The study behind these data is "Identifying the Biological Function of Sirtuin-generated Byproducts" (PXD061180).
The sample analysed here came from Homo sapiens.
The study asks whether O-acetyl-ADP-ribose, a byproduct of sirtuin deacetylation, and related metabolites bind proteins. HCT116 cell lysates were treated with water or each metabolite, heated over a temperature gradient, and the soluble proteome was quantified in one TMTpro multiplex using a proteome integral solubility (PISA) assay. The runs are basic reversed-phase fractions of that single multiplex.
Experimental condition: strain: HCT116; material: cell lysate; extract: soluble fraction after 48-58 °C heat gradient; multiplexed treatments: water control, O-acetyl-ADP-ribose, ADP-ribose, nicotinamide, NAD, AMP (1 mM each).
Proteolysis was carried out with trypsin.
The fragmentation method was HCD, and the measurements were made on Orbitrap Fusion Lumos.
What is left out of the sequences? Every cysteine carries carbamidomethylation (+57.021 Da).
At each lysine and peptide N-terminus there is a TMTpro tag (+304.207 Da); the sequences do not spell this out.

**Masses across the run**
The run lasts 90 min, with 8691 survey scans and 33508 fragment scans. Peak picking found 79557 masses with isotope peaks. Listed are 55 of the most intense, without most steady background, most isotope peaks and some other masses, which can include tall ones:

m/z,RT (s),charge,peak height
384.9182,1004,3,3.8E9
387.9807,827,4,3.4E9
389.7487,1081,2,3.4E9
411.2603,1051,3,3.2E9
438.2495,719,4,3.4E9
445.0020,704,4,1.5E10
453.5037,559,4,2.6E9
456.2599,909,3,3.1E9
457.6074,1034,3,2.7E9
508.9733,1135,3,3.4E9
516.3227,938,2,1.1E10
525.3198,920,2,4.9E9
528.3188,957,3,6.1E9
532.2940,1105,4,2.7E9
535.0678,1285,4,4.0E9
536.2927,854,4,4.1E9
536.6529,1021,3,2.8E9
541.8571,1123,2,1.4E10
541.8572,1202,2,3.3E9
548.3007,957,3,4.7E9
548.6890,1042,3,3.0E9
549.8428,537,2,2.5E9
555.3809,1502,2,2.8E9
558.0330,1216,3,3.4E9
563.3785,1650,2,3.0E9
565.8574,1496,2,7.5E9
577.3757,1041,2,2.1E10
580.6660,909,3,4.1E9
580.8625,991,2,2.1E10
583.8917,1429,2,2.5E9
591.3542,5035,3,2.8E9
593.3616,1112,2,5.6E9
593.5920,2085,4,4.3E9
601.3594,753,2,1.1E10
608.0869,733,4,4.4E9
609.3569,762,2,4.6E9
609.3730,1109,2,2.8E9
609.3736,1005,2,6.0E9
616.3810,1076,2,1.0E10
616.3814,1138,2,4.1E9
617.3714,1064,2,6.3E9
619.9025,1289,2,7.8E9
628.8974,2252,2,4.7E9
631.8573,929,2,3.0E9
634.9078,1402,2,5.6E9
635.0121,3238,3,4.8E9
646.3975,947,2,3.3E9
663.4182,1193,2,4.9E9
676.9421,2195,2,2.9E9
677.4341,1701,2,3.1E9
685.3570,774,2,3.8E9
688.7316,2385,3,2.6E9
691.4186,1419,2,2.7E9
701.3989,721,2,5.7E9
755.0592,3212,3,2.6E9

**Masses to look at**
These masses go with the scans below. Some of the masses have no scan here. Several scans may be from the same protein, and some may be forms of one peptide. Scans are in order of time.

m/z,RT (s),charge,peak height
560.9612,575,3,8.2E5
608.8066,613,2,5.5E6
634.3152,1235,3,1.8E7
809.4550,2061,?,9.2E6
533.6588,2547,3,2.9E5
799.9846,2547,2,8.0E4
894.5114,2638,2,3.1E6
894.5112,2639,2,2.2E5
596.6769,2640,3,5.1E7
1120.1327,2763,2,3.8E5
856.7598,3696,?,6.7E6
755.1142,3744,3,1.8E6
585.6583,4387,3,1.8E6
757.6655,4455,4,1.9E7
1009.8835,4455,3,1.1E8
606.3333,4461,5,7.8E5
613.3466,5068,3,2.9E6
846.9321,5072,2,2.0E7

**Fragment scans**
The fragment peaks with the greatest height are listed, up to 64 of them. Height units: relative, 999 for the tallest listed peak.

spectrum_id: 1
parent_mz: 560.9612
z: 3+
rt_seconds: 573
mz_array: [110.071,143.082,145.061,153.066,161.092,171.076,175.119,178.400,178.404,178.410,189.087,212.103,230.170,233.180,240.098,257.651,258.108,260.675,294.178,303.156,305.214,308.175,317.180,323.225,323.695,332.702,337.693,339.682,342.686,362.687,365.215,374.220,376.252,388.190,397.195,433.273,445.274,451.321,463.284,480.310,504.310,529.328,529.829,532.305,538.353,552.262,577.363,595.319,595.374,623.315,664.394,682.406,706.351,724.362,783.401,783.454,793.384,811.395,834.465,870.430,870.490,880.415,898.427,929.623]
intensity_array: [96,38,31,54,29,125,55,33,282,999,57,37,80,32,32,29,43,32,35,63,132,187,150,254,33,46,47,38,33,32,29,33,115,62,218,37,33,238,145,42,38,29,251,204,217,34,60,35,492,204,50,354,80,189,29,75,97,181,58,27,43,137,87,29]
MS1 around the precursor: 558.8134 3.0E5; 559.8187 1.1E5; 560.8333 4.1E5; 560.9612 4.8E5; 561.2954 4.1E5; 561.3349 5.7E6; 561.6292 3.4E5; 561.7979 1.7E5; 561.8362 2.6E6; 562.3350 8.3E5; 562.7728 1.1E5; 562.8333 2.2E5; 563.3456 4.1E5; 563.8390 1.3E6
Assigned peaks: 451.321 (y1 +K) | 538.353 (y2 +S) | 595.374 (y3 +G) | 682.406 (y4 +S) | 783.454 (y5 +T) | 870.490 (y6 +S) | 376.252 (b1 +A) | 463.284 (b2 +S) | 623.315 (b3 +C) | 724.362 (b4 +T) | 811.395 (b5 +S) | 898.427 (b6 +S) | 260.675 (y2-18(2+)) | 577.363 (y3-18) | 664.394 (y4-18) | 332.702 (y4-18(2+)) | 445.274 (b2-18) | 706.351 (b4-18) | 793.384 (b5-18) | 880.415 (b6-18) | 595.319 (a3) | 783.401 (a5) | 870.430 (a6) | 145.061 (int(SG)) | 161.092 (int(TS-28)) | 171.076 (int(TS-18)) | 189.087 (int(TS)) | 305.214 (whole tag)
ID: ASCTSSTSGSK
Match probability: 99%
Protein: Glycogen [starch] synthase, muscle (GYS1, P13807)

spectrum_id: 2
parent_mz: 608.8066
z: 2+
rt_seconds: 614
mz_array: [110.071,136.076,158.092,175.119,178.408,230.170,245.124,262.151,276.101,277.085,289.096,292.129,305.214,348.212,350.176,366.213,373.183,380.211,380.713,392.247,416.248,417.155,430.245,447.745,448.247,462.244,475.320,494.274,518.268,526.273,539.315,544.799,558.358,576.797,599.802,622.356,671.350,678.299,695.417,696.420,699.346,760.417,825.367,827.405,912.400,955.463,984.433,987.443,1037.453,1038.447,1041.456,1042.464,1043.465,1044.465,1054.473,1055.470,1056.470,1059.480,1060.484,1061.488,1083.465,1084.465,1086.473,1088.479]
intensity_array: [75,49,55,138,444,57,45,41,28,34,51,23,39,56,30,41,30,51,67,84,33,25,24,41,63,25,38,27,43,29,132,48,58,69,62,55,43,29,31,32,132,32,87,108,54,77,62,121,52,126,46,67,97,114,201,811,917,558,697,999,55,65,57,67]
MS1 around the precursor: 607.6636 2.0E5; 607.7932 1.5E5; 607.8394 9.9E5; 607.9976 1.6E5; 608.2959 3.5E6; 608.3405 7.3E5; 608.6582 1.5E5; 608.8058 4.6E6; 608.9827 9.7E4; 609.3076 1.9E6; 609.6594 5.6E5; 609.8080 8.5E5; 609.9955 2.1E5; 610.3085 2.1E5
Assigned peaks: 175.119 (y1 +R) | 262.151 (y2 +S) | 518.268 (y4 +QQ) | 678.299 (y5 +C) | 825.367 (y6 +F) | 392.247 (b1 +S) | 539.315 (b2 +F) | 699.346 (b3 +C) | 827.405 (b4 +Q) | 955.463 (b5 +Q) | 158.092 (y1-17) | 245.124 (y2-17) | 373.183 (y3-17) | 671.350 (a3) | 599.802 (p-18(2+)) | 305.214 (whole tag)
ID: SFCQQSR
Match probability: 90%
Protein: Glycogen [starch] synthase, muscle (GYS1, P13807)

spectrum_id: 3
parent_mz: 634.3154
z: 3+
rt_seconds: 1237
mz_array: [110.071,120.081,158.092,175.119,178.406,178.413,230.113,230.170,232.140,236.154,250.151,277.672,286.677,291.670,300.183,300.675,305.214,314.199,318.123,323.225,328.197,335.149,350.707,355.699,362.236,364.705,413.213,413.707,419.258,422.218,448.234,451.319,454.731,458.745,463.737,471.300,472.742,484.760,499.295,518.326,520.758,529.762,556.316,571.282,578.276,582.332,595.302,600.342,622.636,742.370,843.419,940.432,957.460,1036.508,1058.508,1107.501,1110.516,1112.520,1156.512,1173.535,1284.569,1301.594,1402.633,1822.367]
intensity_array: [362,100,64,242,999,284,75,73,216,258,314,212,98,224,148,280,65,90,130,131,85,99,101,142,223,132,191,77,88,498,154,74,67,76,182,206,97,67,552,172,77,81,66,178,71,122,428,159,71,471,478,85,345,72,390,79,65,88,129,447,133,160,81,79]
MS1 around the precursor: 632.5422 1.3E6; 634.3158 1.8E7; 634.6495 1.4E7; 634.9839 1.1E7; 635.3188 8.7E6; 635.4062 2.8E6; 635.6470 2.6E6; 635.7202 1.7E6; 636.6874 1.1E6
Assigned peaks: 175.119 (y1 +R) | 335.149 (y2 +C) | 448.234 (y3 +L) | 595.302 (y4 +F) | 742.370 (y5 +F) | 957.460 (y7 +NT) | 1173.535 (y9 +DT) | 1301.594 (y10 +Q) | 1402.633 (y11 +T) | 362.236 (b1 +G) | 499.295 (b2 +H) | 250.151 (b2(2+)) | 600.342 (b3 +T) | 300.675 (b3(2+)) | 364.705 (b4(2+) +Q) | 843.419 (b5 +D) | 422.218 (b5(2+)) | 472.742 (b6(2+) +T) | 529.762 (b7(2+) +N) | 158.092 (y1-17) | 318.123 (y2-17) | 578.276 (y4-17) | 940.432 (y7-17) | 1156.512 (y9-17) | 1284.569 (y10-17) | 582.332 (b3-18) | 291.670 (b3-18(2+)) | 355.699 (b4-18(2+)) | 413.213 (b5-18(2+)) | 413.707 (b5-17(2+)) | 463.737 (b6-18(2+)) | 520.758 (b7-18(2+)) | 571.282 (b8-18(2+)) | 471.300 (a2) | 230.113 (int(TQ)) | 110.071 (imm. H) | 120.081 (imm. F) | 305.214 (whole tag)
ID: GHTQDTNTFFLCR
Match probability: 99%
Protein: FAD synthase (FLAD1, Q8NFF5)

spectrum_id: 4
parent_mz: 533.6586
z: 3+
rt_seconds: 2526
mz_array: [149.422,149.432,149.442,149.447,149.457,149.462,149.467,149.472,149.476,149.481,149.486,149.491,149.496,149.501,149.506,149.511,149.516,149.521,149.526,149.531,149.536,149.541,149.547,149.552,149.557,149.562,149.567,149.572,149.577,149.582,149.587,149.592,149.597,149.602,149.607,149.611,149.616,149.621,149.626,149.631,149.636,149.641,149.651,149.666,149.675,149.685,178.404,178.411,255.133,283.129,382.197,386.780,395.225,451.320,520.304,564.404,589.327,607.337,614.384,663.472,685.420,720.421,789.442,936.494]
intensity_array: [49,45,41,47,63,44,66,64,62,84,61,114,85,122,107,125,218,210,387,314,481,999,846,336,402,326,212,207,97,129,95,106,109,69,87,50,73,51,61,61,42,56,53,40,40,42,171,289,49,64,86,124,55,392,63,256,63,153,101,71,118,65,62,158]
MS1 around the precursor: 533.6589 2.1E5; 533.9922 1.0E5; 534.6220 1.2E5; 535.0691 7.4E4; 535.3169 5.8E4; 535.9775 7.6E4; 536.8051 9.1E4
Assigned peaks: 451.320 (y1 +K) | 564.404 (y2 +L) | 663.472 (y3 +V) | 520.304 (b2 +SQ) | 607.337 (b3 +S) | 720.421 (b4 +L) | 936.494 (b6 +SE) | 589.327 (b3-18) | 789.442 (b5-18)
ID: SQSLSEVLK
Match probability: 90%
Protein: Receptor-type tyrosine-protein phosphatase eta (PTPRJ, Q12913)

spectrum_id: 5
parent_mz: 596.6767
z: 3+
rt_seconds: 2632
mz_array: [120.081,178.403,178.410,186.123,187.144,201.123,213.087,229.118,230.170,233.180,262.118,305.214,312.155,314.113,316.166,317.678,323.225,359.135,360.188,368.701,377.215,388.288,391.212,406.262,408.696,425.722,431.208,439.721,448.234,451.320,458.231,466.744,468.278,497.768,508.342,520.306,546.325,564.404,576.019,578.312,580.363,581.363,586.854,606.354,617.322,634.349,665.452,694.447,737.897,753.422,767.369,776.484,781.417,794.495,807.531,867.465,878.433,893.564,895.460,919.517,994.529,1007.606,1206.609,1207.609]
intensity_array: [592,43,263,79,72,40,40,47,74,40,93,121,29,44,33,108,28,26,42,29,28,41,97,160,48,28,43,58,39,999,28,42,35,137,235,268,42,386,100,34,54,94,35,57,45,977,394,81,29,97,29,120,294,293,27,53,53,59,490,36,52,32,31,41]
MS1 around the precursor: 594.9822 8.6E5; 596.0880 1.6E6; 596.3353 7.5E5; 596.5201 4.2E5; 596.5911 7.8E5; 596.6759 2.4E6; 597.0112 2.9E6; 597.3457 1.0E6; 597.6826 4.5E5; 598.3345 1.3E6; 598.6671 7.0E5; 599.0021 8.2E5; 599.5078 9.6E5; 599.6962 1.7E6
Assigned peaks: 451.320 (y1 +K) | 564.404 (y2 +L) | 665.452 (y3 +T) | 794.495 (y4 +E) | 893.564 (y5 +V) | 1007.606 (y6 +N) | 406.262 (b1 +T) | 520.306 (b2 +N) | 634.349 (b3 +N) | 781.417 (b4 +F) | 895.460 (b5 +N) | 994.529 (b6 +V) | 776.484 (y4-18) | 617.322 (b3-17) | 878.433 (b5-17) | 1206.609 (b8-18) | 606.354 (a3) | 753.422 (a4) | 867.465 (a5) | 201.123 (int(VE-28)) | 229.118 (int(VE)) | 262.118 (int(NF)) | 120.081 (imm. F) | 305.214 (whole tag) | 1207.609 (b8-18 iso1)
ID: TNNFNVETLK
Match probability: 99%
Protein: Glycogen [starch] synthase, muscle (GYS1, P13807) (or a close relative)

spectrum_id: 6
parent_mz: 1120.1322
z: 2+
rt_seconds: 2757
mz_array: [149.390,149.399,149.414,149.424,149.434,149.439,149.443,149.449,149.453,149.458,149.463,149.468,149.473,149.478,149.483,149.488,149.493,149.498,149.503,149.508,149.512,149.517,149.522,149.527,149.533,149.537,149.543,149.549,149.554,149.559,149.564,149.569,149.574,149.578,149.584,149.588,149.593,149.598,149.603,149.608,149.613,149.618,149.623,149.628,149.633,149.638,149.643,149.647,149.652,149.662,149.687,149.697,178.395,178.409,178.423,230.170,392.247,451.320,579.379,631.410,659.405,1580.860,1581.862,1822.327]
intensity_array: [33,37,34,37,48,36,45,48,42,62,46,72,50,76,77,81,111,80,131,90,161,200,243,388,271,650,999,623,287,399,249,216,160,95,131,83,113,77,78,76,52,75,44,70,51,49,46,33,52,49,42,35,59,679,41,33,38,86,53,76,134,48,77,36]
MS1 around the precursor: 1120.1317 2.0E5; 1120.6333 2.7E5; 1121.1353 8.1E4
Assigned peaks: 451.320 (y1 +K) | 579.379 (y2 +Q) | 1580.860 (y11) | 392.247 (b1 +S) | 659.405 (b4 +GPL) | 631.410 (a4) | 1581.862 (y11 iso1)
ID: SGPLPGEVNTYQIQK
Match probability: 90%
Protein: Ras and Rab interactor-like protein (RINL, Q6ZS11)

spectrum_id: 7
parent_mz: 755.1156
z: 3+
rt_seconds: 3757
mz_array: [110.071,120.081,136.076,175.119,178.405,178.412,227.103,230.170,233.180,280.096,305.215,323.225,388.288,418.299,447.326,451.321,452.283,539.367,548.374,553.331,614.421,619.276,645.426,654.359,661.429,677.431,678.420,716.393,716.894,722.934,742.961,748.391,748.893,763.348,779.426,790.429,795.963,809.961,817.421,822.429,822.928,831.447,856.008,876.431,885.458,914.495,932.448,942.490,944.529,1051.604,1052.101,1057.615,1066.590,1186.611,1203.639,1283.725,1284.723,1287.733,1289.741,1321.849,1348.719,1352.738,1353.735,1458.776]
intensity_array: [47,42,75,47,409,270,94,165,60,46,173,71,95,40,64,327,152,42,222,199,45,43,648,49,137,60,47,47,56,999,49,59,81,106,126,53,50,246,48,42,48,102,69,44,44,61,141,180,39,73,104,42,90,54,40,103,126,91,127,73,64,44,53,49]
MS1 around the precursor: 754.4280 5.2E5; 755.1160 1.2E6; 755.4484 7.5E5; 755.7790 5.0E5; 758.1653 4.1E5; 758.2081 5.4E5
Assigned peaks: 451.321 (y1 +K) | 548.374 (y2 +P) | 645.426 (y3 +P) | 539.367 (y4(2+) +K) | 1321.849 (y6 +PF) | 661.429 (y6(2+)) | 742.961 (y7(2+) +Y) | 856.008 (y9(2+) +PE) | 452.283 (b1 +F) | 553.331 (b2 +T) | 779.426 (b4 +PE) | 942.490 (b5 +Y) | 1186.611 (b7 +PF) | 809.961 (b8(2+) +K) | 914.495 (a5) | 677.431 (int(PFK)) | 1066.590 (int(PEYPFK)) | 120.081 (imm. F) | 136.076 (imm. Y) | 305.215 (whole tag)
ID: FTPEYPFKPPK
Match probability: 99%
Protein: Ubiquitin-conjugating enzyme E2 E1 (UBE2E1, P51965)

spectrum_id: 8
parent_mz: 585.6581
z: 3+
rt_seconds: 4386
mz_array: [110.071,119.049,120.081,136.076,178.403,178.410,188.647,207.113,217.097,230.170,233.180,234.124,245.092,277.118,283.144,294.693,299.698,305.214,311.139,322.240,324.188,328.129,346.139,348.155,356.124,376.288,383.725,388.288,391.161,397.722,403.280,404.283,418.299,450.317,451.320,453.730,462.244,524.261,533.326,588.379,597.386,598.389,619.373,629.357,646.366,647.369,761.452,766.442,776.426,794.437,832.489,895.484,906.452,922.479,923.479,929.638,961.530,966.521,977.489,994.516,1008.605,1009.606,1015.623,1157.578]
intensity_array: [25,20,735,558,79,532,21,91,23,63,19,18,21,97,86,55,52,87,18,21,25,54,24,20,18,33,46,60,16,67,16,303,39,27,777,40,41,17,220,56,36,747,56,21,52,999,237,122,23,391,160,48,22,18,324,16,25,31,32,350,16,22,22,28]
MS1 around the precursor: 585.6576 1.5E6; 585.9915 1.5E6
Assigned peaks: 451.320 (y1 +K) | 598.389 (y2 +F) | 299.698 (y2(2+)) | 761.452 (y3 +Y) | 832.489 (y4 +A) | 961.530 (y5 +E) | 404.283 (b1 +V) | 533.326 (b2 +E) | 647.369 (b3 +N) | 794.437 (b4 +F) | 923.479 (b5 +E) | 994.516 (b6 +A) | 1157.578 (b7 +Y) | 629.357 (b3-18) | 776.426 (b4-18) | 906.452 (b5-17) | 977.489 (b6-17) | 376.288 (a1) | 619.373 (a3) | 766.442 (a4) | 895.484 (a5) | 966.521 (a6) | 277.118 (int(FE)) | 283.144 (int(YF-28)) | 311.139 (int(YF)) | 348.155 (int(FEA)) | 391.161 (int(ENF)) | 120.081 (imm. F) | 136.076 (imm. Y) | 305.214 (whole tag)
ID: VENFEAYFK
Match probability: 99%
Protein: Receptor-type tyrosine-protein phosphatase eta (PTPRJ, Q12913)

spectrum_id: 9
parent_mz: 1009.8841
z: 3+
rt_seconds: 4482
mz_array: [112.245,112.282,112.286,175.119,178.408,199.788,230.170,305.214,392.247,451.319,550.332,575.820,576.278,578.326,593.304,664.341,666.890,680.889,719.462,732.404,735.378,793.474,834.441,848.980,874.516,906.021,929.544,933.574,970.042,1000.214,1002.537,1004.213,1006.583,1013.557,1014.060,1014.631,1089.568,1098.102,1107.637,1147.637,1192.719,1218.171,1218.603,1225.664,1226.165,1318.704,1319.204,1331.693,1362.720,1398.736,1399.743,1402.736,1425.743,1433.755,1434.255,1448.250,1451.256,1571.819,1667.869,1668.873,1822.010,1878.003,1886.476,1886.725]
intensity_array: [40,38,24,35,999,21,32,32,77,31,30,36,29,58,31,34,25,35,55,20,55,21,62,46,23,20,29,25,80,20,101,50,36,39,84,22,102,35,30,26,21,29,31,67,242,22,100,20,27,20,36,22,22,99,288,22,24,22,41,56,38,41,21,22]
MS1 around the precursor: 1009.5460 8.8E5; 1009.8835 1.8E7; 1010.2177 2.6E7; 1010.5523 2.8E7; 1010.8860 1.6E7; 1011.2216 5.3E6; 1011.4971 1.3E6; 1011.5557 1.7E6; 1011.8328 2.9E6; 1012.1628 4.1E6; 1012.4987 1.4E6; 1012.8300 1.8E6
Assigned peaks: 175.119 (y1 +R) | 593.304 (y5) | 664.341 (y6 +A) | 735.378 (y7 +A) | 834.441 (y8 +V) | 1002.537 (y10 +PA) | 1089.568 (y11 +S) | 1218.603 (y12 +E) | 1331.693 (y13 +I) | 1402.736 (y14 +A) | 1667.869 (y17 +PPA) | 1878.003 (y19 +PL) | 1225.664 (y24(2+)) | 1318.704 (y25(2+) +W) | 392.247 (b1 +S) | 578.326 (b2 +W) | 732.404 (b4 +PG) | 575.820 (b7(2+) +YVR) | 680.889 (b9(2+) +PL) | 848.980 (b13(2+)) | 970.042 (b15(2+) +IE) | 1013.557 (b16(2+) +S) | 1218.171 (b21(2+)) | 576.278 (y5-17) | 550.332 (a2) | 1004.213 (p-17(3+)) | 305.214 (whole tag) | 1014.060 (b16(2+) iso1) | 1668.873 (y17 iso1)
ID: SWPGYVRPLPPAAIESPAVAAPAYSR
Match probability: 99%
Protein: Heat shock protein beta-1 (HSPB1, P04792)

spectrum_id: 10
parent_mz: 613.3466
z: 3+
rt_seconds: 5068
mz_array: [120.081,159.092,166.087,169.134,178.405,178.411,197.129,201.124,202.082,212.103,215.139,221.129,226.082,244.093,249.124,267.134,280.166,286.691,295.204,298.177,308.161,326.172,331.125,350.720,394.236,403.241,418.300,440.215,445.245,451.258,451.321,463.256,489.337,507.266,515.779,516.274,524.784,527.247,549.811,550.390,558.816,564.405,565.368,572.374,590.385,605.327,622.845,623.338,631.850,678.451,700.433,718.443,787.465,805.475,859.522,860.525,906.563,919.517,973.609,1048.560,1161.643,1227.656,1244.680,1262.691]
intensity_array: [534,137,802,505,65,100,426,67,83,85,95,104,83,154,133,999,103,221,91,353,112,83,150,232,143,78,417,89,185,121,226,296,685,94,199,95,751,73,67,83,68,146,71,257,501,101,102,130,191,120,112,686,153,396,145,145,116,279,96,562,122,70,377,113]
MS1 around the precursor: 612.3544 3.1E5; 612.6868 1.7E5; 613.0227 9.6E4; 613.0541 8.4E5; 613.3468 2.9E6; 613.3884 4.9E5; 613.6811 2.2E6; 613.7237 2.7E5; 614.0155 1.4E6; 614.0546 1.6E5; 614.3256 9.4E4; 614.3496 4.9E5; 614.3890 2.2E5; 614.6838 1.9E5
Assigned peaks: 166.087 (y1 +F) | 267.134 (y2 +T) | 463.256 (y4 +PV) | 418.300 (b1 +L) | 489.337 (b2 +A) | 590.385 (b3 +T) | 718.443 (b4 +Q) | 805.475 (b5 +S) | 919.517 (b6 +N) | 1048.560 (b7 +E) | 1161.643 (b8 +I) | 1262.691 (b9 +T) | 249.124 (y2-18) | 445.245 (y4-18) | 572.374 (b3-18) | 700.433 (b4-18) | 787.465 (b5-18) | 1244.680 (b9-18) | 169.134 (int(PV-28)) | 197.129 (int(PV)) | 201.124 (int(VT)) | 202.082 (int(SN)) | 215.139 (int(IT)) | 226.082 (int(NE-18)) | 244.093 (int(NE)) | 280.166 (int(PVT-18)) | 298.177 (int(PVT)) | 331.125 (int(SNE)) | 120.081 (imm. F)
ID: LATQSNEITIPVTF
Match probability: 99%
Protein: Heat shock protein beta-1 (HSPB1, P04792)

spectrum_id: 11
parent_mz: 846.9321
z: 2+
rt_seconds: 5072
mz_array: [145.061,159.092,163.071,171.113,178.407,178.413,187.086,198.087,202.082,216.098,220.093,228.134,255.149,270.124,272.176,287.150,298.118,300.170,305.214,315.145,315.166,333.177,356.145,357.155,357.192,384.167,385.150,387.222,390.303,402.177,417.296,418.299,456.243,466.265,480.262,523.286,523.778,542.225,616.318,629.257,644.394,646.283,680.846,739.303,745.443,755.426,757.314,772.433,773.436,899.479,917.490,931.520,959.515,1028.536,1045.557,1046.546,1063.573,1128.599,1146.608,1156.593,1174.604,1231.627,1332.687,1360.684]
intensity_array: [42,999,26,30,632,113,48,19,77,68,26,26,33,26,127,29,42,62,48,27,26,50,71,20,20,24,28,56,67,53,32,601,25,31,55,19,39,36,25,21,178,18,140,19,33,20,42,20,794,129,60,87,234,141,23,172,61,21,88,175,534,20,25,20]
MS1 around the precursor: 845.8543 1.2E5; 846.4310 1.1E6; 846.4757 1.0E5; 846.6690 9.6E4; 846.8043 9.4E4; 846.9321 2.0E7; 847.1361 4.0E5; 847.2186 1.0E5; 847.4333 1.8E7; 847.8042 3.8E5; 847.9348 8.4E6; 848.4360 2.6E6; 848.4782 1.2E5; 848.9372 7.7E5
Assigned peaks: 163.071 (y2 +GS) | 220.093 (y3 +G) | 333.177 (y4 +L) | 418.299 (b1 +L) | 644.394 (b3 +PE) | 773.436 (b4 +E) | 959.515 (b5 +W) | 1046.546 (b6 +S) | 1174.604 (b7 +Q) | 1360.684 (b8 +W) | 145.061 (y2-18) | 202.082 (y3-18) | 315.166 (y4-18) | 755.426 (b4-18) | 1028.536 (b6-18) | 1156.593 (b7-18) | 390.303 (a1) | 745.443 (a4) | 931.520 (a5) | 1146.608 (a7) | 1332.687 (a8) | 171.113 (int(LG)) | 198.087 (int(SQ-18)) | 216.098 (int(SQ)) | 228.134 (int(LGG)) | 272.176 (int(WL-28)) | 287.150 (int(QW-28)) | 300.170 (int(WL)) | 315.145 (int(QW)) | 356.145 (int(PEE)) | 357.192 (int(WLG)) | 384.167 (int(WSQ-18)) | 402.177 (int(WSQ)) | 542.225 (int(PEEW)) | 629.257 (int(PEEWS)) | 757.314 (int(PEEWSQ)) | 159.092 (imm. W) | 305.214 (whole tag)
ID: LPEEWSQWLGGS
Match probability: 99%
Protein: Heat shock protein beta-1 (HSPB1, P04792)

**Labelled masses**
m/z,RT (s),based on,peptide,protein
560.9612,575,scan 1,ASCTSSTSGSK,GYS1
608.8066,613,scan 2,SFCQQSR,GYS1
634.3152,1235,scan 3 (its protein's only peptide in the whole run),GHTQDTNTFFLCR,FLAD1 (rests on one peptide)
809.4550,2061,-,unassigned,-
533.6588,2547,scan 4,SQSLSEVLK,PTPRJ
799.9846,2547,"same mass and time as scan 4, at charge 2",SQSLSEVLK,PTPRJ
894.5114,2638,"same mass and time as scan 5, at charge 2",TNNFNVETLK,GYS1 (or a close relative)
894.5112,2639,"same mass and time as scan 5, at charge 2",TNNFNVETLK,GYS1 (or a close relative)
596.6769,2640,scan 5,TNNFNVETLK,GYS1 (or a close relative)
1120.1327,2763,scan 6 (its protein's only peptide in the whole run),SGPLPGEVNTYQIQK,RINL (rests on one peptide)
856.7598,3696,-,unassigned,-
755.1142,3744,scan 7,FTPEYPFKPPK,UBE2E1
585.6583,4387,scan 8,VENFEAYFK,PTPRJ
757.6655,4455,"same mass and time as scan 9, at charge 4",SWPGYVRPLPPAAIESPAVAAPAYSR,HSPB1
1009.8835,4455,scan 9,SWPGYVRPLPPAAIESPAVAAPAYSR,HSPB1
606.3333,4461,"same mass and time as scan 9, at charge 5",SWPGYVRPLPPAAIESPAVAAPAYSR,HSPB1
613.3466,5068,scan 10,LATQSNEITIPVTF,HSPB1
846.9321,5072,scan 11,LPEEWSQWLGGS,HSPB1

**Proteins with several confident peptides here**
- Scans 1, 2 and 5: 3 peptides of Glycogen [starch] synthase, muscle (GYS1, P13807). These scans cover residues 372-381, 573-579 and 697-707 of its 737 residues. 1 of the peptides could also come from a close relative.
- Scans 4 and 8: 2 peptides of Receptor-type tyrosine-protein phosphatase eta (PTPRJ, Q12913). These scans cover residues 895-903 and 1023-1031 of its 1337 residues.
- Scans 9, 10 and 11: 3 peptides of Heat shock protein beta-1 (HSPB1, P04792). These scans cover residues 38-75 and 172-185 of its 205 residues.